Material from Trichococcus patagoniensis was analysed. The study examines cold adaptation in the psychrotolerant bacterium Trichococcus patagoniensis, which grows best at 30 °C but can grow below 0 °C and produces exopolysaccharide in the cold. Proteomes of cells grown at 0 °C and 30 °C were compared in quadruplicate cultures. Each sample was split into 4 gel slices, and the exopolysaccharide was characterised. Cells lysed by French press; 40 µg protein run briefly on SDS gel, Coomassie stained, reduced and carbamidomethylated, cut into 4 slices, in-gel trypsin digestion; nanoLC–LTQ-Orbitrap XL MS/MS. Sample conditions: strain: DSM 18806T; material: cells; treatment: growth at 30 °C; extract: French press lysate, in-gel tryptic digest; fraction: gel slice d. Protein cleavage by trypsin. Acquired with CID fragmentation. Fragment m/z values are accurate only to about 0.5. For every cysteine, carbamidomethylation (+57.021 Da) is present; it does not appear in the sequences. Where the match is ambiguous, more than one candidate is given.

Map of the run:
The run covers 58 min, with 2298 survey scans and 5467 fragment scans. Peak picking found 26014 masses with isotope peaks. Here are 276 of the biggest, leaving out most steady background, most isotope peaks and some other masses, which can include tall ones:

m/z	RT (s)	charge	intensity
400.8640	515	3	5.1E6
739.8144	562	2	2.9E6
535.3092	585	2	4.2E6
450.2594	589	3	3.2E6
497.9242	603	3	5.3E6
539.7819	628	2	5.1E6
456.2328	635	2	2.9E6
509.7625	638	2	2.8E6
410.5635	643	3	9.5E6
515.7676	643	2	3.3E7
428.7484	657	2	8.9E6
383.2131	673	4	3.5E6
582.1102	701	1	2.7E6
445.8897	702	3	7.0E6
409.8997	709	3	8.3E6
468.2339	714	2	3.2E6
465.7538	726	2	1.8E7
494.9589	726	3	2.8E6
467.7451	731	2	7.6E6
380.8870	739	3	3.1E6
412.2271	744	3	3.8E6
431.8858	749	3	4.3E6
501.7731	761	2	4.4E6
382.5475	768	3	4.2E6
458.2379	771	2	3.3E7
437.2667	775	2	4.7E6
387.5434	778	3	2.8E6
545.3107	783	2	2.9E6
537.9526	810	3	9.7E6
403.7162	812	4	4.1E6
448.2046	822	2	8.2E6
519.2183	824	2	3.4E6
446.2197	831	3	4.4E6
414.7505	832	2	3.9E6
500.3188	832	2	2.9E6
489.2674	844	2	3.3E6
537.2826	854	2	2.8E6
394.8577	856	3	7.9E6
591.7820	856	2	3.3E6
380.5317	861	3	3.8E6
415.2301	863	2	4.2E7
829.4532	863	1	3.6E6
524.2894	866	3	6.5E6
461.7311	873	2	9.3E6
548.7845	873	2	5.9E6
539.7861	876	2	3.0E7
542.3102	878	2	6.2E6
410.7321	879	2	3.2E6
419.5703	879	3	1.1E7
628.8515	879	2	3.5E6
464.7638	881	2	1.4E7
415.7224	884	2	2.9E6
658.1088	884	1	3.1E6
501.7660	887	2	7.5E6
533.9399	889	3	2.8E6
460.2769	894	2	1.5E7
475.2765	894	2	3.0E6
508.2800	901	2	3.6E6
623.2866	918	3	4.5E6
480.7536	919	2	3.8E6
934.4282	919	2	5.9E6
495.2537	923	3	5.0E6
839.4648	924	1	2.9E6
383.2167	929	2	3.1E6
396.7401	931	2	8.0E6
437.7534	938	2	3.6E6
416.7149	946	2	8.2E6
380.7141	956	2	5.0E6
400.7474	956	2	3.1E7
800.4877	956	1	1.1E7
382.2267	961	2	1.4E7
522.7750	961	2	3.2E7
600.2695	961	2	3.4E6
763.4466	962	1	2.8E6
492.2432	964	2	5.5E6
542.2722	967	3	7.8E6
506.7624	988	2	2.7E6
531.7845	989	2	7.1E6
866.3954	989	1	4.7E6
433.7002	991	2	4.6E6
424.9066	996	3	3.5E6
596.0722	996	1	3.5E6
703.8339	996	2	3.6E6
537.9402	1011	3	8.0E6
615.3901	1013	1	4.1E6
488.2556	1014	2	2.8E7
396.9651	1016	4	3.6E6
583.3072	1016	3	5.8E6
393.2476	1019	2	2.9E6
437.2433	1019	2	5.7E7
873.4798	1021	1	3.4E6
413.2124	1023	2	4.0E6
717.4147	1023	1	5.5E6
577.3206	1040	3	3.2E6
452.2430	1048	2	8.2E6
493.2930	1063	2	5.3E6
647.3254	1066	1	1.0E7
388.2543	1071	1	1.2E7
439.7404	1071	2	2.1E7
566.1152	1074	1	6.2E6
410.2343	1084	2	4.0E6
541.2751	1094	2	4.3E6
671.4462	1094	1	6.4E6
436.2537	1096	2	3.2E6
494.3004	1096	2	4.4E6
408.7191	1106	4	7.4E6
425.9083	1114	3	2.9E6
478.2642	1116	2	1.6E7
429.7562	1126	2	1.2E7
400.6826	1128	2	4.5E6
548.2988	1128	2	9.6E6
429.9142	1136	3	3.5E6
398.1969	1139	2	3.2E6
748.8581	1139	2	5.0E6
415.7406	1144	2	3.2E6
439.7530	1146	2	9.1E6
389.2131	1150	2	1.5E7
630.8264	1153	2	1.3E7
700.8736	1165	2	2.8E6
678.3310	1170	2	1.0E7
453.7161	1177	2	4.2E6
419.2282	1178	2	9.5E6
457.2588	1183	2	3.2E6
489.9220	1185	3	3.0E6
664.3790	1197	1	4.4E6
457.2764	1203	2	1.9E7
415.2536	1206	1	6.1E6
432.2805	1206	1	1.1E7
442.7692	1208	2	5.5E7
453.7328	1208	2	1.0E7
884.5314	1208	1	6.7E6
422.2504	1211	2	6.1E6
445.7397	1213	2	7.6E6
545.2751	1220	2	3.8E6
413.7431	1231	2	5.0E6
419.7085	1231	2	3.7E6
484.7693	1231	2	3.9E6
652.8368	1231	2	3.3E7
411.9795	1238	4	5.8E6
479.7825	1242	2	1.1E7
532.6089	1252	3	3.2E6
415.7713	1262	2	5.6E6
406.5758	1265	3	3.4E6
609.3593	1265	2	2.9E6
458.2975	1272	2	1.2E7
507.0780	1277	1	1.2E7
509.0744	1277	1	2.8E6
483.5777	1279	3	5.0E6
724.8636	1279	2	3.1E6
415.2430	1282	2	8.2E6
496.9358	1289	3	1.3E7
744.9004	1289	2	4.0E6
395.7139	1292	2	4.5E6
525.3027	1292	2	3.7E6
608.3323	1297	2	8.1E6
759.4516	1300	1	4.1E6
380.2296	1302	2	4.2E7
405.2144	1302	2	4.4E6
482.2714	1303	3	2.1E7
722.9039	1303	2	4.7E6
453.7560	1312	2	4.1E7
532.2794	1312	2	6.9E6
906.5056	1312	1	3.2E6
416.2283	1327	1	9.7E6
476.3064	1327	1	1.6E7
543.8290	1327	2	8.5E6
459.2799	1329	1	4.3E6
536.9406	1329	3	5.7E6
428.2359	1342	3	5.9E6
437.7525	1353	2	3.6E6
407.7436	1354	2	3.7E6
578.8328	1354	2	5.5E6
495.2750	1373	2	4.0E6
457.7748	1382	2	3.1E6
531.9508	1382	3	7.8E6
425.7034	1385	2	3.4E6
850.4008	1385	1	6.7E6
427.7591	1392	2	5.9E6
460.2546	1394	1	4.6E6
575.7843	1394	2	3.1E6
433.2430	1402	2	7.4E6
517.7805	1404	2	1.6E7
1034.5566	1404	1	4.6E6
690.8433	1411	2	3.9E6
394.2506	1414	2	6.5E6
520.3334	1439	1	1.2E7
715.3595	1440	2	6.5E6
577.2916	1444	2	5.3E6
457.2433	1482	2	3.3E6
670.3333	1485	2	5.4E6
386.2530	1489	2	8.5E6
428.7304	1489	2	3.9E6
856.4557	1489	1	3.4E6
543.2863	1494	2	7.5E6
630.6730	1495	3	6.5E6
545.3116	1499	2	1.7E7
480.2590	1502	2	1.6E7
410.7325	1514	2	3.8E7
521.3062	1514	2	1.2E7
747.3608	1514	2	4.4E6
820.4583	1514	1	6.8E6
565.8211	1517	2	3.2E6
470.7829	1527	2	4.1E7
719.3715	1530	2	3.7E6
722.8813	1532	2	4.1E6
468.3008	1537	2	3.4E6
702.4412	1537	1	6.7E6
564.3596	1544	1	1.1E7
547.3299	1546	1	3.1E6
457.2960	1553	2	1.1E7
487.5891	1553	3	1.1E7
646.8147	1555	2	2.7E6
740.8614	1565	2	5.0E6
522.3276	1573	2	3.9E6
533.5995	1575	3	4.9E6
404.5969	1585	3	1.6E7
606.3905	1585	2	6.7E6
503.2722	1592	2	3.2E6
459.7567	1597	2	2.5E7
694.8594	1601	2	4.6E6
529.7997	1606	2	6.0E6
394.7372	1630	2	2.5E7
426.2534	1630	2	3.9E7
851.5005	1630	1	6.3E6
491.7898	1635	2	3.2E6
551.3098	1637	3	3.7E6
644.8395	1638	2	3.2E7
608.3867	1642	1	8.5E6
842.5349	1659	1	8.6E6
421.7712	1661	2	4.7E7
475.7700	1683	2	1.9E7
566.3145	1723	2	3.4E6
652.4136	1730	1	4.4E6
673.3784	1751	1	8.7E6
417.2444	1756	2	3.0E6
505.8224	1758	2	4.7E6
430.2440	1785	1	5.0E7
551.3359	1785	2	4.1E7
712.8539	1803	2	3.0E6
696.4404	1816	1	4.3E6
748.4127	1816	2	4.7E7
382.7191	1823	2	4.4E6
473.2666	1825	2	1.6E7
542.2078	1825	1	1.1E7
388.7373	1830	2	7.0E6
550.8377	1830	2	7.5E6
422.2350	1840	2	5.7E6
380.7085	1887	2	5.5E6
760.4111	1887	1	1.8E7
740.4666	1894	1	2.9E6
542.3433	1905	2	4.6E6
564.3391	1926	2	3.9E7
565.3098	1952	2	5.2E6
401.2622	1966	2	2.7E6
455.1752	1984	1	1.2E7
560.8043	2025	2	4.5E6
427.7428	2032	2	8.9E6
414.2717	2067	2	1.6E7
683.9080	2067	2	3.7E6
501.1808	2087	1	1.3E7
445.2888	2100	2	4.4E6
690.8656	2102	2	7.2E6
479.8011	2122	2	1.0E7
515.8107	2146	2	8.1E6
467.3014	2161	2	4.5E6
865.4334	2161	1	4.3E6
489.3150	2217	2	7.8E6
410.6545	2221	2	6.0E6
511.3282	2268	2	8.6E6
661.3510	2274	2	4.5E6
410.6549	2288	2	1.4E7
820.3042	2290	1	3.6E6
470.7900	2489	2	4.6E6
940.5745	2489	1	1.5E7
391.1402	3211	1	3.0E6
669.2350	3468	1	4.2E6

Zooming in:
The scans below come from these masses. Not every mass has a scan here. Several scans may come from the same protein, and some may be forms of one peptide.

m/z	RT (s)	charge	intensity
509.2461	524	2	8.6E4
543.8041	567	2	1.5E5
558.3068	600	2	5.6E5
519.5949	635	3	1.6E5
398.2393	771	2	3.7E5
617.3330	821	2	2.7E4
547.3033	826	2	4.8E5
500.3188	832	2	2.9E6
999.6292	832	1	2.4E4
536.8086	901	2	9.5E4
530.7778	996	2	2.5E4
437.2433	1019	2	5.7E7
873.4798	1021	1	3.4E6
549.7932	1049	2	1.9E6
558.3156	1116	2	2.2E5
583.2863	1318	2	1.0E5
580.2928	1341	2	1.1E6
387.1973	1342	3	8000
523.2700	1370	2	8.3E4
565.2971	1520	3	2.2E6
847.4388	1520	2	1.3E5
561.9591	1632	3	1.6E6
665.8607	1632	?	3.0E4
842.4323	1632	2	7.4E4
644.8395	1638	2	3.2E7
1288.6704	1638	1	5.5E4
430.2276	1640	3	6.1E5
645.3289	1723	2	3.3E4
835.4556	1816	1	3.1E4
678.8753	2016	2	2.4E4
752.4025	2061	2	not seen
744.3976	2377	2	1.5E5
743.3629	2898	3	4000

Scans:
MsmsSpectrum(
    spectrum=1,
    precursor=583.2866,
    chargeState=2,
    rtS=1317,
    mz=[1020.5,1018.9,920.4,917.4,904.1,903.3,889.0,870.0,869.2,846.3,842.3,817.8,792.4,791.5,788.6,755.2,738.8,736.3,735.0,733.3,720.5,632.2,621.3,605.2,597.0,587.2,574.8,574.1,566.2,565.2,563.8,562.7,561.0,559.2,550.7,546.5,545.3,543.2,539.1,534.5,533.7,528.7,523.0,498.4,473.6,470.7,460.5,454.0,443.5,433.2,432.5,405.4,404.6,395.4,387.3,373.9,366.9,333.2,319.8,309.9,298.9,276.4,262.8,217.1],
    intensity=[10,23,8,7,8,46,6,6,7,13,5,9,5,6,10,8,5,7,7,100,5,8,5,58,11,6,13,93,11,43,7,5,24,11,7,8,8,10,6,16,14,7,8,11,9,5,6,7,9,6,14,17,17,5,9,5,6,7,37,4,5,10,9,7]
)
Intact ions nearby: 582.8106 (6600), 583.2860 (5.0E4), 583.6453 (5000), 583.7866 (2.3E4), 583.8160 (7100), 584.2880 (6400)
Peak labels: [(373.9, "y3 +QVK"), (605.2, "y5 +AC"), (733.3, "y6 +Q"), (846.3, "y7 +L"), (903.3, "y8 +G"), (262.8, "b2 +FD"), (319.8, "b3 +G"), (561.0, "b5 +LQ"), (632.2, "b6 +A"), (920.4, "b8 +CQ"), (543.2, "b5-H2O"), (574.1, "precursor-H2O++"), (904.1, "y8 13C")]
Candidate peptides:
1) FDGLQACQVK 0.99
Protein: 7,8-dihydroneopterin aldolase (C8U37_10161, A0A2T5IQW8)

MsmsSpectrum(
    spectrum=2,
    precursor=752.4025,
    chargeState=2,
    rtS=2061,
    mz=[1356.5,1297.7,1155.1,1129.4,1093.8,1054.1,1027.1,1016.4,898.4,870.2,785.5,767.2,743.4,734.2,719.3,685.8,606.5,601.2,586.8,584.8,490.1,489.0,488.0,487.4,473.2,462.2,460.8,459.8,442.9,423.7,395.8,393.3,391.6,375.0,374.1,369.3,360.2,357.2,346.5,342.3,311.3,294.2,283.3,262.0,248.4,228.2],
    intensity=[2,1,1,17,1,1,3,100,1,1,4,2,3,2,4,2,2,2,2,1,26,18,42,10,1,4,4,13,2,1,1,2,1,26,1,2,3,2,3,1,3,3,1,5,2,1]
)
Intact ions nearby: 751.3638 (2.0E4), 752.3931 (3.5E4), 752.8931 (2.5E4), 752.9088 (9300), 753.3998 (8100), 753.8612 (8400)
Peak labels: [(719.3, "y6"), (360.2, "y6++"), (1016.4, "y9 +PTV"), (1129.4, "y10 +I"), (375.0, "b3 +M[Oxidation]NL"), (488.0, "b4 +I"), (785.5, "b7 +PTV"), (767.2, "b7-H2O"), (743.4, "precursor-H2O++"), (489.0, "b4 13C")]
Candidate peptides:
1) M[Oxidation]NLIPTVIEQSSR 0.90
Protein: ATP-dependent Clp protease proteolytic subunit (clpP, A0A2T5IN87)

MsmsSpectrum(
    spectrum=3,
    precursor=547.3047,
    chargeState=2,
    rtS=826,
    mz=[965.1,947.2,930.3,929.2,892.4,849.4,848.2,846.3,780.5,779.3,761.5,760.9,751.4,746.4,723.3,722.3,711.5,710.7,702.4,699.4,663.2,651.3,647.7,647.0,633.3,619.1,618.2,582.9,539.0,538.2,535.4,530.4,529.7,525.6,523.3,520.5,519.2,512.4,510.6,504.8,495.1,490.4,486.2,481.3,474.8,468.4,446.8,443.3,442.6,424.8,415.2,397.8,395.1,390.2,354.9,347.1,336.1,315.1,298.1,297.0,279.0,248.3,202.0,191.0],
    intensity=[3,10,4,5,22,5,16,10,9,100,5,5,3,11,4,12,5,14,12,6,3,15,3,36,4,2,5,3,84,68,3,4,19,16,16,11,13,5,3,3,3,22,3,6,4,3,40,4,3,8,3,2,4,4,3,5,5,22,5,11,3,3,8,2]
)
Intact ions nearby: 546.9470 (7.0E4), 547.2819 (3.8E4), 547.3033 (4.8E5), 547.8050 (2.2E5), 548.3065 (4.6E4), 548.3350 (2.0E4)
Peak labels: [(395.1, "y3 +FTK"), (523.3, "y4 +Q"), (651.3, "y5 +K"), (722.3, "y6 +A"), (779.3, "y7 +G"), (390.2, "y7++"), (892.4, "y8 +L"), (446.8, "y8++"), (490.4, "y9++ +S"), (202.0, "b2 +NS"), (315.1, "b3 +L"), (443.3, "b5 +GA"), (699.4, "b7 +KQ"), (846.3, "b8 +F"), (633.3, "y5-H2O"), (297.0, "b3-H2O"), (538.2, "precursor-H2O++"), (539.0, "precursor-NH3++"), (723.3, "y6 13C"), (780.5, "y7 13C")]
Candidate peptides:
1) NSLGAKQFTK 0.99
Protein: Large ribosomal subunit protein uL13 (rplM, A0A2T5IHD5)

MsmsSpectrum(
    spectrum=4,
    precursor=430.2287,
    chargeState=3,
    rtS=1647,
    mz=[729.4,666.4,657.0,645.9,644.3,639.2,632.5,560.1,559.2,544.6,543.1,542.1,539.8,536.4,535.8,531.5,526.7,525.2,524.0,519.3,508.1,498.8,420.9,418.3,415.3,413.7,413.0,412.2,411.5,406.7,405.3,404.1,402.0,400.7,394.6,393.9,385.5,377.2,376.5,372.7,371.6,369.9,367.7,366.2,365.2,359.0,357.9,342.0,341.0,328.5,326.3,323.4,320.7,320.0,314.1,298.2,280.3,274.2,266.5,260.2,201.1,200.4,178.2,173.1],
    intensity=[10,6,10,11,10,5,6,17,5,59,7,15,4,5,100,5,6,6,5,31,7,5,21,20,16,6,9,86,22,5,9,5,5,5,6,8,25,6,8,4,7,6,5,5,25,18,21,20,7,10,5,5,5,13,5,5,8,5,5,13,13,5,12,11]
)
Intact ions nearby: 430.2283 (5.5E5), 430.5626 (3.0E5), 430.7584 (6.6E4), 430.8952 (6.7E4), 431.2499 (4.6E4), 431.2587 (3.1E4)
Peak labels: [(274.2, "y2 +VR"), (405.3, "y3 +M"), (519.3, "y4 +N"), (260.2, "y4++"), (729.4, "y6 +PI"), (365.2, "y6++"), (544.6, "y10++"), (201.1, "b2 +SL"), (535.8, "y10-H2O++"), (173.1, "a2")]
Candidate peptides:
1) SLGSNTPINMVR 0.99
Protein: Small ribosomal subunit protein uS5 (rpsE, A0A2T5IP79)

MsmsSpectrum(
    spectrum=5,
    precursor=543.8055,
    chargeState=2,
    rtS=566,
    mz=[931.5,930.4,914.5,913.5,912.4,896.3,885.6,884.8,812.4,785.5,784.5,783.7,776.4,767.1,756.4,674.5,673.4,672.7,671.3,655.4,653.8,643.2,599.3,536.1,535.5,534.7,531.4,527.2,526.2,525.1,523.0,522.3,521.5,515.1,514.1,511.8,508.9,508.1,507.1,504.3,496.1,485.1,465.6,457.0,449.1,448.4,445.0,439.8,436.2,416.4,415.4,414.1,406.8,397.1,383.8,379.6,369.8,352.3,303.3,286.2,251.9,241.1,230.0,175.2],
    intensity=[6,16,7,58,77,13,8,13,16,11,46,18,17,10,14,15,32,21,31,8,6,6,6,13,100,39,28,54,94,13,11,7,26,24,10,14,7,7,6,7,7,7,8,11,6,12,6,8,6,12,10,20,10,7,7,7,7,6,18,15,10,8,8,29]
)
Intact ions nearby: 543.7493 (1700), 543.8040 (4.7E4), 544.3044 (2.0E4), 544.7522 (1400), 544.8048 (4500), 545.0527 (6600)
Peak labels: [(175.2, "y1 +R"), (303.3, "y2 +Q"), (416.4, "y3 +I"), (673.4, "y5 +EQ"), (415.4, "y6++ +R"), (930.4, "y7 +T"), (414.1, "b4"), (671.3, "b6 +EQ"), (784.5, "b7 +I"), (912.4, "b8 +Q"), (655.4, "y5-H2O"), (812.4, "y6-NH3"), (397.1, "b4-NH3"), (230.0, "a3"), (457.0, "b8++ or y7-H2O++"), (534.7, "precursor-H2O++"), (674.5, "y5 13C"), (785.5, "b7 13C"), (931.5, "y7 13C")]
Candidate peptides:
1) GVTREQIQR 0.95
Protein: Elongation factor Tu (tuf, A0A2T5IP87)

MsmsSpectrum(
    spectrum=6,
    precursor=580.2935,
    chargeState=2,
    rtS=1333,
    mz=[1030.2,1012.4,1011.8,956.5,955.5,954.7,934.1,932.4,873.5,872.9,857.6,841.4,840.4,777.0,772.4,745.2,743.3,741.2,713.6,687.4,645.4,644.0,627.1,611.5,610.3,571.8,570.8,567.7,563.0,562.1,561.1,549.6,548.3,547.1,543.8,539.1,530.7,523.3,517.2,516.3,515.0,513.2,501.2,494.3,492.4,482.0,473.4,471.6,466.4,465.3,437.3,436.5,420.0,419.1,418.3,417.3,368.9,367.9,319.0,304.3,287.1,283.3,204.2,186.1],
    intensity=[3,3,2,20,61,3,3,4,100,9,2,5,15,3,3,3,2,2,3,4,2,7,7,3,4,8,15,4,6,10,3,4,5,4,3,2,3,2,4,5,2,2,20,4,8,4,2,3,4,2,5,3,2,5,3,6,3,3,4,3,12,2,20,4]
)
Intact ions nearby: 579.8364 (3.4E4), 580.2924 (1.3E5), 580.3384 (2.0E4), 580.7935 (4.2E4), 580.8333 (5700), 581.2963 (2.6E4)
Peak labels: [(417.3, "y3 +IER"), (516.3, "y4 +V"), (645.4, "y5 +E"), (873.5, "y7 +PM"), (501.2, "y8++ +Q"), (287.1, "b3 +TGQ"), (743.3, "b7"), (570.8, "precursor-H2O++")]
Candidate peptides:
1) TGQPMEVIER 0.99
Protein: ATP-dependent Clp protease proteolytic subunit (clpP, A0A2T5IN87)

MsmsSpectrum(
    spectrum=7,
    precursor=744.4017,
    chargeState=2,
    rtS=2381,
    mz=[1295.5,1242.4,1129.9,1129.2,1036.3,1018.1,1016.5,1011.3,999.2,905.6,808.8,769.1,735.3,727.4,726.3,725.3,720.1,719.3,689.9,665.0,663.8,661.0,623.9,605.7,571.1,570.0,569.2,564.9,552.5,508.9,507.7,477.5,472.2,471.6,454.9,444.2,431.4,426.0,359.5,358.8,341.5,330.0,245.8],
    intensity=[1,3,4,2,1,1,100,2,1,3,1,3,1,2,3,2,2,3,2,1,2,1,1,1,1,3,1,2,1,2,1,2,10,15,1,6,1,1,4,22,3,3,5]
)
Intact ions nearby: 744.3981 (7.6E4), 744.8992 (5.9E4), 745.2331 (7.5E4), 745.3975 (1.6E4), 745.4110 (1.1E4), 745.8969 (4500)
Against scan 2, this peptide measures about 16.00 Da lighter. Recurring here: that scan's y6 and y9. Shifted by that mass: that scan's b3 to 358.8, b4 to 472.2, b7 to 769.1.
Peak labels: [(719.3, "y6"), (1016.5, "y9 +PTV"), (1242.4, "y11 +LI"), (245.8, "b2 +MN"), (358.8, "b3 +L"), (472.2, "b4 +I"), (769.1, "b7 +PTV"), (444.2, "a4")]
Candidate peptides:
1) MNLIPTVIEQSSR 0.99
Protein: ATP-dependent Clp protease proteolytic subunit (clpP, A0A2T5IN87)

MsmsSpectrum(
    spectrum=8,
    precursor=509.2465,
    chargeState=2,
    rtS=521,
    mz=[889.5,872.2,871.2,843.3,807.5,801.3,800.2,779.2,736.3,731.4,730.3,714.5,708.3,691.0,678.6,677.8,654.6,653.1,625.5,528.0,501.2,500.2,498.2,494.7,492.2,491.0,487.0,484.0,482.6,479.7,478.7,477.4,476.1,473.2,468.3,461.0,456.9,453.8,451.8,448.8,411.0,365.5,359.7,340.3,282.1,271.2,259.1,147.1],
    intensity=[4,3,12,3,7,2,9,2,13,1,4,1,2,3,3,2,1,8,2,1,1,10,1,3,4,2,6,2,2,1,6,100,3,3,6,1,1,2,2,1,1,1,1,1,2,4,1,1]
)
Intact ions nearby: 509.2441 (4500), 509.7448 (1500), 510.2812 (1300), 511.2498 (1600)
Peak labels: [(730.3, "y6"), (653.1, "b5"), (800.2, "b6 +M[Oxidation]"), (871.2, "b7 +A"), (473.2, "b4-NH3"), (843.3, "a7"), (500.2, "precursor-H2O++"), (731.4, "y6 13C"), (801.3, "b6 13C"), (872.2, "b7 13C")]
Candidate peptides:
1) MRTTYM[Oxidation]AK 0.99
Protein: Large ribosomal subunit protein uL13 (rplM, A0A2T5IHD5)

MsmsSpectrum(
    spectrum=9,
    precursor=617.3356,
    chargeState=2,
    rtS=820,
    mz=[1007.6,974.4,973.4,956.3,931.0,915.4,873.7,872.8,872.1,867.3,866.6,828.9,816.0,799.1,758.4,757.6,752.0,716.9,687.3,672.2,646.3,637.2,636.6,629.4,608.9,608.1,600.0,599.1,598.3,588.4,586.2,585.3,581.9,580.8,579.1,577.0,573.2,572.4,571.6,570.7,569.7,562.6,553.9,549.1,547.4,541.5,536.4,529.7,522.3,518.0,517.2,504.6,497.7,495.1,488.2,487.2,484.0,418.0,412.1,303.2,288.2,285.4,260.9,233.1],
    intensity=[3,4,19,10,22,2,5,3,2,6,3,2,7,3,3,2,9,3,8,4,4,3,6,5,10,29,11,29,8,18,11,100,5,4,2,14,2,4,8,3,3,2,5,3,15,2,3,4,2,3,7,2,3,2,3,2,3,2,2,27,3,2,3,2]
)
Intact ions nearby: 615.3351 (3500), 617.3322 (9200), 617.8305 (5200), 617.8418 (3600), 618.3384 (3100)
Peak labels: [(303.2, "y2 +KR"), (517.2, "y4 +VD"), (588.4, "y5 +A"), (687.3, "y6 +V"), (758.4, "y7 +A"), (973.4, "y9 +TN"), (547.4, "b5"), (646.3, "b6 +V"), (629.4, "b6-NH3"), (233.1, "a2"), (608.1, "precursor-H2O++"), (974.4, "y9 13C")]
Candidate peptides:
1) M[Oxidation]ITNAVAVDKR 0.99
Protein: PTS system mannose-specific IIB component (C8U37_10885, A0A2T5IL17)

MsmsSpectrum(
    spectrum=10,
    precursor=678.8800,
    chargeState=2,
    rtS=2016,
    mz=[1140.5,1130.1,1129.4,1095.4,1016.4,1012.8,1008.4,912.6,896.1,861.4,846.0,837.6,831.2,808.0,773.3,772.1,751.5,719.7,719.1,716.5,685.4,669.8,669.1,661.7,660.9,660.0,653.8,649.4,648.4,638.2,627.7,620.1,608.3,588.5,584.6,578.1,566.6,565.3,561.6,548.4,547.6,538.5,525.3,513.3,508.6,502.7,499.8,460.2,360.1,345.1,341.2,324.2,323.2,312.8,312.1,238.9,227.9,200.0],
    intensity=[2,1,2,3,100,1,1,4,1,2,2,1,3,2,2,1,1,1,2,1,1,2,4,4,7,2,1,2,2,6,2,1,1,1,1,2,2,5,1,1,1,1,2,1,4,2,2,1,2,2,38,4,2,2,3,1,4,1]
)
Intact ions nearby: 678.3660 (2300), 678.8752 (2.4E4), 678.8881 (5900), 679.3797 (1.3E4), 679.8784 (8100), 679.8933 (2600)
Relative to scan 7, this peptide measures about 131.04 Da lighter. Recurring here: that scan's y6 and y9. Shifted by that mass: that scan's b3 to 227.9 (b2 here), b4 to 341.2 (b3 here), b7 to 638.2 (b6 here).
Peak labels: [(719.1, "y6"), (360.1, "y6++"), (1016.4, "y9 +PTV"), (508.6, "y9++"), (1129.4, "y10 +I"), (565.3, "y10++"), (227.9, "b2 +NL"), (341.2, "b3 +I"), (638.2, "b6 +PTV"), (1095.4, "b10"), (323.2, "b3-H2O"), (324.2, "b3-NH3")]
Candidate peptides:
1) NLIPTVIEQSSR 0.99
Protein: ATP-dependent Clp protease proteolytic subunit (clpP, A0A2T5IN87)

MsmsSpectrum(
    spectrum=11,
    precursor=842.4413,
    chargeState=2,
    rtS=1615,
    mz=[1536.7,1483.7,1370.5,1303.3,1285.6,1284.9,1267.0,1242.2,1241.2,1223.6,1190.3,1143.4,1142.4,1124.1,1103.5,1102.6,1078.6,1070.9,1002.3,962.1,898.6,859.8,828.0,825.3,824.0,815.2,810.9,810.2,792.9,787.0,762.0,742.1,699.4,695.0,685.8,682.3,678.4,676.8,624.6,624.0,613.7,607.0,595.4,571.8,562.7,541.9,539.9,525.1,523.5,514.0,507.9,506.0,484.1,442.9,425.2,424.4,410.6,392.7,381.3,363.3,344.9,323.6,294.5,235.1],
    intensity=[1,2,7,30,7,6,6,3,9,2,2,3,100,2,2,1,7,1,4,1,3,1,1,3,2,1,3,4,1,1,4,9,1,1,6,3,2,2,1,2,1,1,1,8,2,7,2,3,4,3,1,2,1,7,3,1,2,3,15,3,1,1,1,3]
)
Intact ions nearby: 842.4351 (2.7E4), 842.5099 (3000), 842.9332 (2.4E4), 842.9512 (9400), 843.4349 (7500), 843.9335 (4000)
Peak labels: [(381.3, "y3 +PHK"), (682.3, "y6 +STI"), (1142.4, "y10"), (571.8, "y10++"), (1241.2, "y11 +V"), (1370.5, "y12 +E"), (685.8, "y12++"), (742.1, "y13++ +I"), (442.9, "b4"), (541.9, "b5 +V"), (1002.3, "b9"), (1190.3, "b11 +ST"), (1303.3, "b12 +I"), (425.2, "b4-H2O"), (525.1, "b5-NH3"), (1143.4, "y10 13C"), (1242.2, "y11 13C")]
Candidate peptides:
1) SLIEVPM[Oxidation]SESTIPHK 0.99
Protein: Small ribosomal subunit protein uS5 (rpsE, A0A2T5IP79)

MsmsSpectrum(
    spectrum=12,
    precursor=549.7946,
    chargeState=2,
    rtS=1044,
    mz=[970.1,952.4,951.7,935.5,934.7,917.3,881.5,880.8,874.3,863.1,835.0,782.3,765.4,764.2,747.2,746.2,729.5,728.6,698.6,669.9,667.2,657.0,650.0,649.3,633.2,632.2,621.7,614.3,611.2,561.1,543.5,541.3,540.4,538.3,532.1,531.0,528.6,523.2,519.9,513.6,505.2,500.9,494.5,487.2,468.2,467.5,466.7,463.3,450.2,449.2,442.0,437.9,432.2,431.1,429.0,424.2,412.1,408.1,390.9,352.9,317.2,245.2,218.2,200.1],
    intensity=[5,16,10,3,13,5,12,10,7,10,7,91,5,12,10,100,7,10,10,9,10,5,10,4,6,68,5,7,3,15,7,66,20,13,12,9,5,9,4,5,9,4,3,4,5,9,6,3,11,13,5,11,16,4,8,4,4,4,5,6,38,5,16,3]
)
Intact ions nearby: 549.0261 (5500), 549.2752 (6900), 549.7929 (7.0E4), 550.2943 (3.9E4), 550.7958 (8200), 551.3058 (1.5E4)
Peak labels: [(218.2, "y2 +AK"), (317.2, "y3 +V"), (432.2, "y4 +D"), (561.1, "y5 +E"), (632.2, "y6 +A"), (746.2, "y7 +N"), (874.3, "y8 +K"), (437.9, "y8++"), (538.3, "b5"), (667.2, "b6 +E"), (782.3, "b7 +D"), (881.5, "b8 +V"), (952.4, "b9 +A"), (200.1, "y2-H2O"), (614.3, "y6-H2O"), (449.2, "b4-H2O"), (649.3, "b6-H2O"), (764.2, "b7-H2O"), (633.2, "y6 13C"), (747.2, "y7 13C")]
Candidate peptides:
1) [Gln->pyro-Glu]-QLKNAEDVAK 0.99
Protein: Small ribosomal subunit protein uS5 (rpsE, A0A2T5IP79)

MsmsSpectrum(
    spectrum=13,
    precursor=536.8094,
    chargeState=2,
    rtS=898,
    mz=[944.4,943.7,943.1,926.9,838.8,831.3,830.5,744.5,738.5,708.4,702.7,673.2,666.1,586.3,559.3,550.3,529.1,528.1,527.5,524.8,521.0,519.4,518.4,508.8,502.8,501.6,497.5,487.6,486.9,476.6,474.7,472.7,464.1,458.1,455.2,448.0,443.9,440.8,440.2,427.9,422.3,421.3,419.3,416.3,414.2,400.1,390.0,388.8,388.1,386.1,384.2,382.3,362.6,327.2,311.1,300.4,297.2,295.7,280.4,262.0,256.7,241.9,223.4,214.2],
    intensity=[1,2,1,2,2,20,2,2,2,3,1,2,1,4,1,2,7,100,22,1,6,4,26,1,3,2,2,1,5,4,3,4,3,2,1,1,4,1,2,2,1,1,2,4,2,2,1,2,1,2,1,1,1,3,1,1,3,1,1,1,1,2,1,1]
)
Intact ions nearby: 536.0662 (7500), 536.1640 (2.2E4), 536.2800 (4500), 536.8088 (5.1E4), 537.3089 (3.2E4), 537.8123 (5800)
Peak labels: [(831.3, "y8"), (416.3, "y8++"), (472.7, "y9++ +I"), (400.1, "b4"), (586.3, "b6 +GE"), (440.2, "b5-NH3"), (528.1, "precursor-H2O++")]
Candidate peptides:
1) QISAGELRAK 0.98
Protein: Large ribosomal subunit protein uL13 (rplM, A0A2T5IHD5)

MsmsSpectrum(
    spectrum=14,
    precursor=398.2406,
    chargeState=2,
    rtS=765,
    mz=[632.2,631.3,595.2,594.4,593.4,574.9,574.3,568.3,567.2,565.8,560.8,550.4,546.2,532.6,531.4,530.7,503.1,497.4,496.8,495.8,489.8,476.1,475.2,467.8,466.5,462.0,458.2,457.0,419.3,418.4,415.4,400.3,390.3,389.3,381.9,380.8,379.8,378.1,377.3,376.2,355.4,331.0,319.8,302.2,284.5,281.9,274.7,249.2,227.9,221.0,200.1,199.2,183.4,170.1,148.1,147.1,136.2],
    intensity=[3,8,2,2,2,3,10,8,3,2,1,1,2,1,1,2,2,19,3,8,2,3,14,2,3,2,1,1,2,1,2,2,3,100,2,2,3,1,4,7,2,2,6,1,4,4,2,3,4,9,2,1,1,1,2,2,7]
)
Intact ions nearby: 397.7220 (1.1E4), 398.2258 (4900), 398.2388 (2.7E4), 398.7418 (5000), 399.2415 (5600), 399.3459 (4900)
Peak labels: [(497.4, "y5"), (568.3, "y6 +A"), (475.2, "b5-H2O"), (631.3, "b7-H2O"), (389.3, "precursor-H2O++"), (476.1, "b5-H2O 13C")]
Candidate peptides:
1) QVAPPGVK 0.60
2) another sequence or form 0.40
Protein: PTS system mannose-specific IIB component (C8U37_10885, A0A2T5IL17), if the peptide is right

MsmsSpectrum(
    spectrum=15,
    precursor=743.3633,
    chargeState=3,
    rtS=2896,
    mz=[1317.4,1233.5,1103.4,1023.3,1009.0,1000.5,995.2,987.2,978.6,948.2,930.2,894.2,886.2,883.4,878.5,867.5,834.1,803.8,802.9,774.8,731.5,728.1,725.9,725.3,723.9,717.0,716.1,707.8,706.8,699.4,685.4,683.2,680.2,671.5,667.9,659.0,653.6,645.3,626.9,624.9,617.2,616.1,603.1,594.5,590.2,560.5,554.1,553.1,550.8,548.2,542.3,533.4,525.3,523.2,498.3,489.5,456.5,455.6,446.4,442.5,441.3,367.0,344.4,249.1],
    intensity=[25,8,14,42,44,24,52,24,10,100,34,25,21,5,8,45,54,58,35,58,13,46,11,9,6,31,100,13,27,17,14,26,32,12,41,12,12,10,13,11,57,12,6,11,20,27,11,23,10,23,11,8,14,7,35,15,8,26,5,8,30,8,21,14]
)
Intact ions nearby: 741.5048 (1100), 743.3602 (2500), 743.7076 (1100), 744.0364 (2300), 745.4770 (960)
Peak labels: [(680.2, "y6"), (894.2, "y8 +DV"), (1023.3, "y9 +E"), (1233.5, "y11 +PI"), (617.2, "y11++"), (878.5, "y15++"), (995.2, "b8"), (498.3, "b8++"), (603.1, "b10++ +PI"), (667.9, "b11++ +E"), (725.3, "b12++ +D"), (774.8, "b13++ +V"), (948.2, "b16++ +FSI"), (553.1, "b5-NH3"), (1317.4, "b11-NH3"), (716.1, "b12-H2O++"), (554.1, "b5-NH3 13C")]
Candidate peptides:
1) QTDKPFMM[Oxidation]PIEDVFSITGR 0.65
2) QTDKPFM[Oxidation]MPIEDVFSITGR 0.35
The doubt is over which residue is modified.
Protein: Elongation factor Tu (tuf, A0A2T5IP87)

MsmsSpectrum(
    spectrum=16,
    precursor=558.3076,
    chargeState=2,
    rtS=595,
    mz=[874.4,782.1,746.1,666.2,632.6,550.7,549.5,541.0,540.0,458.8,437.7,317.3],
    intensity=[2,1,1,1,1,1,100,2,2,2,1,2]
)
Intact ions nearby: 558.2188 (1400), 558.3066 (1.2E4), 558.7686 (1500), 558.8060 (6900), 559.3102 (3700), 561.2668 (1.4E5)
Peak labels: [(317.3, "y3 +VAK"), (874.4, "y8"), (549.5, "precursor-H2O++")]
Candidate peptides:
1) QLKNAEDVAK 0.90
Protein: Small ribosomal subunit protein uS5 (rpsE, A0A2T5IP79)

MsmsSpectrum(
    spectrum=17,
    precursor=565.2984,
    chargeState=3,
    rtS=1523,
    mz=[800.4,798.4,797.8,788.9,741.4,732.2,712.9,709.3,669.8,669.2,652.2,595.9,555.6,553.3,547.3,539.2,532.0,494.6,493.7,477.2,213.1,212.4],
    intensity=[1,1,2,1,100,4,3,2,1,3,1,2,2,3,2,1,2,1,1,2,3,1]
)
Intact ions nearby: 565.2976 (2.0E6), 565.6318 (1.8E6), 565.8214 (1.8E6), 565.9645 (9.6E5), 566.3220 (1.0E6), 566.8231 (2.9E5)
Peak labels: [(595.9, "y11++"), (669.2, "y12++ +F"), (712.9, "y13++ +S"), (741.4, "y14++ +G"), (797.8, "y15++ +I"), (213.1, "b2 +VI"), (732.2, "y14-H2O++")]
Candidate peptides:
1) VIGSFCGGNVM[Oxidation]LKPAK 0.90
Protein: Small ribosomal subunit protein uS5 (rpsE, A0A2T5IP79)

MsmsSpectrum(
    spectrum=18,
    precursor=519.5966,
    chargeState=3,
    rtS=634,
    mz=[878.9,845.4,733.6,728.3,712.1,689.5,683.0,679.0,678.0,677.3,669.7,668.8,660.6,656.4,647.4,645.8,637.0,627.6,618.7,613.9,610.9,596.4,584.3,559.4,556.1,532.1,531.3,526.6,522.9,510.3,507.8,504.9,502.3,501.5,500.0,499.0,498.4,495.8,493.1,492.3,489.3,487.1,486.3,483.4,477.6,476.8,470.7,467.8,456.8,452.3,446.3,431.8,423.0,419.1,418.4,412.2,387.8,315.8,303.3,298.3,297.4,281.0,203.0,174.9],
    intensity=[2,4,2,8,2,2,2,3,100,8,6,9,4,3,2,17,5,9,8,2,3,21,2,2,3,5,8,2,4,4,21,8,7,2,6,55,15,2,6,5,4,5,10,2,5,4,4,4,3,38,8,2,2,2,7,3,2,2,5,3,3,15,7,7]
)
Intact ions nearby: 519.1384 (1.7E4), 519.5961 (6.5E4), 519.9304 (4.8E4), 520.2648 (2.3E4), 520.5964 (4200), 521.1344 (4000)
Peak labels: [(303.3, "y2 +RK"), (531.3, "y4 +ID"), (845.4, "y7 +ANE"), (522.9, "y9++ +AK"), (596.4, "y10++ +M[Oxidation]"), (678.0, "y11++ +Y"), (452.3, "y11+++"), (728.3, "y12++ +T"), (486.3, "y12+++"), (203.0, "b2 +TT"), (584.3, "b5 +YM[Oxidation]A"), (627.6, "b11++"), (668.8, "y11-H2O++"), (618.7, "b11-H2O++")]
Candidate peptides:
1) TTYM[Oxidation]AKANEIDRK 0.99
Protein: Large ribosomal subunit protein uL13 (rplM, A0A2T5IHD5)

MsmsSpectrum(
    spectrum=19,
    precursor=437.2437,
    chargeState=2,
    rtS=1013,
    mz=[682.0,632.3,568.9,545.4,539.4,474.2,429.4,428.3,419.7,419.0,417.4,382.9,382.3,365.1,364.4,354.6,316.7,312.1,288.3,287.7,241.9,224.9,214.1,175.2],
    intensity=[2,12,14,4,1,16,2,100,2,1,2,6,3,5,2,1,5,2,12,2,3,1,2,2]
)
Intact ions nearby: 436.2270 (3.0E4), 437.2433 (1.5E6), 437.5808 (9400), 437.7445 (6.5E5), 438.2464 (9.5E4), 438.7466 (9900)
Peak labels: [(175.2, "y1 +R"), (288.3, "y2 +L"), (417.4, "y3 +E"), (474.2, "y4 +G"), (545.4, "y5 +A"), (632.3, "y6 +S"), (316.7, "y6++"), (364.4, "y7-H2O++"), (312.1, "b3-NH3"), (382.3, "b4-H2O"), (428.3, "precursor-H2O++")]
Candidate peptides:
1) QISAGELR 0.99
Protein: Large ribosomal subunit protein uL13 (rplM, A0A2T5IHD5)

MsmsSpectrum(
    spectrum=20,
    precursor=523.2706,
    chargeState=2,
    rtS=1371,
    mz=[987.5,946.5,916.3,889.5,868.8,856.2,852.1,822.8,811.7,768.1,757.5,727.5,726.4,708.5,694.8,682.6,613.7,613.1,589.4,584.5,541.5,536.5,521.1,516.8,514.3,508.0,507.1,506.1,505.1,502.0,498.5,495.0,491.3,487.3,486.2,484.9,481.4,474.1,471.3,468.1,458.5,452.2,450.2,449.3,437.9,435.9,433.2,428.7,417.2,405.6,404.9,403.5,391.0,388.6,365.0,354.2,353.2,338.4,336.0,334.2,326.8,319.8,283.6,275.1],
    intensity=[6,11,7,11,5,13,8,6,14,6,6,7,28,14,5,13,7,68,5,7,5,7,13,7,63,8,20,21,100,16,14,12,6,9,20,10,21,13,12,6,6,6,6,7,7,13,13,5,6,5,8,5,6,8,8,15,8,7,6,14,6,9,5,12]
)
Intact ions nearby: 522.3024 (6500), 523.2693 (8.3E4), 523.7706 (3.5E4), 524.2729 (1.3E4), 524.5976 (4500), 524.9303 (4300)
Peak labels: [(338.4, "y2 +YR"), (613.1, "y5 +STS"), (726.4, "y6 +L"), (889.5, "y7 +Y"), (946.5, "y8 +G"), (474.1, "y8++"), (433.2, "b4"), (708.5, "b7 +STS"), (514.3, "precursor-H2O++"), (727.5, "y6 13C")]
Candidate peptides:
1) VGYLSTSYR 0.98
Protein: Uncharacterized protein (C8U37_108137, A0A2T5IL83)

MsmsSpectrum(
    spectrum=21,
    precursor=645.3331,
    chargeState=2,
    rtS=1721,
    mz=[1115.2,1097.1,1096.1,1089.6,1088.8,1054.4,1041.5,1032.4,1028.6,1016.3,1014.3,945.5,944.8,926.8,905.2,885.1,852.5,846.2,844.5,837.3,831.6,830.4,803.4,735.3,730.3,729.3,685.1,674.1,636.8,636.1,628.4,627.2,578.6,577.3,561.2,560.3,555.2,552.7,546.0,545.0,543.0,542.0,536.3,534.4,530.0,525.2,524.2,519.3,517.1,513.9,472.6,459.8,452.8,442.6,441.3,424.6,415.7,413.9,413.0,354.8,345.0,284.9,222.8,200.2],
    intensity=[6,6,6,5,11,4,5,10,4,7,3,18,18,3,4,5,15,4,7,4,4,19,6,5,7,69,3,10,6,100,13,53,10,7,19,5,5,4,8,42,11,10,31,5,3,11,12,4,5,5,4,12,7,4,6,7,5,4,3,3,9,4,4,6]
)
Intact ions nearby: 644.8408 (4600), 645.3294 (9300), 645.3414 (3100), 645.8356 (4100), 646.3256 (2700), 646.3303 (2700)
Compared with scan 4, the neutral mass is about 0.99 Da heavier. Recurring here: scan 4's y4, y6 and y10++.
Peak labels: [(519.3, "y4"), (729.3, "y6 +PI"), (830.4, "y7 +T"), (415.7, "y7++"), (945.5, "y8 +N[Deamidated]"), (1032.4, "y9 +S"), (545.0, "y10++ +G"), (345.0, "b4"), (459.8, "b5 +N[Deamidated]"), (561.2, "b6 +T"), (1016.3, "b10"), (536.3, "y10-H2O++"), (543.0, "b6-H2O"), (636.1, "precursor-H2O++"), (730.3, "y6 13C")]
Candidate peptides:
1) SLGSN[Deamidated]TPINMVR 0.98
Protein: Small ribosomal subunit protein uS5 (rpsE, A0A2T5IP79)

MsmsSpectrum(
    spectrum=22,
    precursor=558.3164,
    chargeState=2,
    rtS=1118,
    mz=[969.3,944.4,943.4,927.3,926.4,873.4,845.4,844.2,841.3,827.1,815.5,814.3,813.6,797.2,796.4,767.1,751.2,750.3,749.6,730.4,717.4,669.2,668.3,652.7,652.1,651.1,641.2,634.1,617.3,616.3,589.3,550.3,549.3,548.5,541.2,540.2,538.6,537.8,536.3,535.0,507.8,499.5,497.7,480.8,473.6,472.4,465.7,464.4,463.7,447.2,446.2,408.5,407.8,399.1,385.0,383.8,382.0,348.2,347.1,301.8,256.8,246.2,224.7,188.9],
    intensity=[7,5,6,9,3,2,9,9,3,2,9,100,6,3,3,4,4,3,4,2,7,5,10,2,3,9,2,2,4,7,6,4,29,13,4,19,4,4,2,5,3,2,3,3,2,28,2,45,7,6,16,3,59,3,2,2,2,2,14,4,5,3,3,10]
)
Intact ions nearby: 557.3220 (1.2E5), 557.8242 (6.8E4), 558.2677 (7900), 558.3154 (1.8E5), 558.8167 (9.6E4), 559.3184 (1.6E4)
Peak labels: [(589.3, "y6"), (717.4, "y7 +K"), (814.3, "y8 +P"), (407.8, "y8++"), (927.3, "y9 +L"), (464.4, "y9++"), (188.9, "b2 +GM"), (399.1, "b4 +LP"), (641.2, "b6 +KN"), (841.3, "b8 +SL"), (969.3, "b10 +GA"), (796.4, "y8-H2O"), (549.3, "precursor-H2O++"), (815.5, "y8 13C")]
Candidate peptides:
1) GMLPKNSLGAK 0.99
Protein: Large ribosomal subunit protein uL13 (rplM, A0A2T5IHD5)

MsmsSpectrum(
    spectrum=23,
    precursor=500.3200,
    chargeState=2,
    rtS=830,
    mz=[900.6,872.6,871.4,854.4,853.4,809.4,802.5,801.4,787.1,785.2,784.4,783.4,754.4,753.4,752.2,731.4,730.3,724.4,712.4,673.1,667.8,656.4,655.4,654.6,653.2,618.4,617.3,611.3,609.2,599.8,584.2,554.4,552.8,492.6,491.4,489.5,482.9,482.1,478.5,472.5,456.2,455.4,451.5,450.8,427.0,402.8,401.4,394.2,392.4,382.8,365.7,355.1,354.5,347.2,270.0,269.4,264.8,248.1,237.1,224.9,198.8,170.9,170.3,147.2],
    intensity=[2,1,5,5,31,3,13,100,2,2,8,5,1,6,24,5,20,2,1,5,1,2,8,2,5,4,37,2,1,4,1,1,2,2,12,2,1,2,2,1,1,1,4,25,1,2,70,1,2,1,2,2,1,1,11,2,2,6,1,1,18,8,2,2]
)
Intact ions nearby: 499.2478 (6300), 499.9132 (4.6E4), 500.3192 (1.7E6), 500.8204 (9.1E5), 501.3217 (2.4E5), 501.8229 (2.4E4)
Peak labels: [(147.2, "y1 +K"), (248.1, "y2 +T"), (617.3, "y5 +NRV"), (730.3, "y6 +I"), (365.7, "y6++"), (801.4, "y7 +A"), (401.4, "y7++"), (900.6, "y8 +V"), (450.8, "y8++"), (198.8, "b2 +VV"), (270.0, "b3 +A"), (653.2, "b6 +INR"), (752.2, "b7 +V"), (853.4, "b8 +T"), (783.4, "y7-H2O"), (784.4, "y7-NH3"), (170.9, "a2"), (355.1, "a4"), (491.4, "precursor-H2O++"), (618.4, "y5 13C"), (731.4, "y6 13C"), (785.2, "y7-NH3 13C"), (802.5, "y7 13C"), (854.4, "b8 13C")]
Candidate peptides:
1) VVAINRVTK 0.99
Protein: Small ribosomal subunit protein uS5 (rpsE, A0A2T5IP79)

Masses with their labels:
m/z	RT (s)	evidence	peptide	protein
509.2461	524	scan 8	MRTTYM[Oxidation]AK	rplM
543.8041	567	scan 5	GVTREQIQR	tuf
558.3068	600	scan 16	QLKNAEDVAK	rpsE
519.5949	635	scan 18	TTYM[Oxidation]AKANEIDRK	rplM
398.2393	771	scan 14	QVAPPGVK (uncertain)	PTS system mannose-specific IIB component (A0A2T5IL17), if the peptide is right
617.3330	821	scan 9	M[Oxidation]ITNAVAVDKR	PTS system mannose-specific IIB component (A0A2T5IL17)
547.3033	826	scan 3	NSLGAKQFTK	rplM
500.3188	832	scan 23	VVAINRVTK	rpsE
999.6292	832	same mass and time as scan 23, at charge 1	VVAINRVTK	rpsE
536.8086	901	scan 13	QISAGELRAK	rplM
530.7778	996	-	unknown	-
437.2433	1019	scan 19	QISAGELR	rplM
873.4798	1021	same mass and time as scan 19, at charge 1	QISAGELR	rplM
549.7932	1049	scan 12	[Gln->pyro-Glu]-QLKNAEDVAK	rpsE
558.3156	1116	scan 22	GMLPKNSLGAK	rplM
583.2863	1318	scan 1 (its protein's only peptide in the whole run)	FDGLQACQVK	7,8-dihydroneopterin aldolase (A0A2T5IQW8) (rests on one peptide)
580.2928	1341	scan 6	TGQPMEVIER	clpP
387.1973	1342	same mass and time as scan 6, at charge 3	TGQPMEVIER	clpP
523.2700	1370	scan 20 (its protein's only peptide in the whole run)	VGYLSTSYR	Uncharacterized protein (A0A2T5IL83) (rests on one peptide)
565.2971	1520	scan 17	VIGSFCGGNVM[Oxidation]LKPAK	rpsE
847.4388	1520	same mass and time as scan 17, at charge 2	VIGSFCGGNVM[Oxidation]LKPAK	rpsE
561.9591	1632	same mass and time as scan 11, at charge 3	SLIEVPM[Oxidation]SESTIPHK	rpsE
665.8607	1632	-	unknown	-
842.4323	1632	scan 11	SLIEVPM[Oxidation]SESTIPHK	rpsE
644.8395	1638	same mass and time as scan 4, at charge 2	SLGSNTPINMVR	rpsE
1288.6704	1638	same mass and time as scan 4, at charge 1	SLGSNTPINMVR	rpsE
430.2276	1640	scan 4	SLGSNTPINMVR	rpsE
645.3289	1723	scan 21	SLGSN[Deamidated]TPINMVR	rpsE
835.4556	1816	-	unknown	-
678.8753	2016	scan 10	NLIPTVIEQSSR	clpP
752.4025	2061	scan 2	M[Oxidation]NLIPTVIEQSSR	clpP
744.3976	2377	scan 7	MNLIPTVIEQSSR	clpP
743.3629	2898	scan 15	QTDKPFMM[Oxidation]PIEDVFSITGR (site uncertain)	tuf

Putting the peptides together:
- Scans 2, 6, 7 and 10: 3 peptides of ATP-dependent Clp protease proteolytic subunit (clpP, A0A2T5IN87). These scans cover residues 1-13 and 158-167 of its 197 residues.
- Scans 3, 8, 13, 18, 19 and 22: 6 peptides of Large ribosomal subunit protein uL13 (rplM, A0A2T5IHD5). These scans cover residues 1-15, 87-96 and 108-122 of its 147 residues.
- Scans 4, 11, 12, 16, 17, 21 and 23: 5 peptides of Small ribosomal subunit protein uS5 (rpsE, A0A2T5IP79). These scans cover residues 15-23, 70-100, 127-138 and 146-155 of its 166 residues.
- Scans 5 and 15: 2 peptides of Elongation factor Tu (tuf, A0A2T5IP87). These scans cover residues 206-224 and 282-290 of its 395 residues.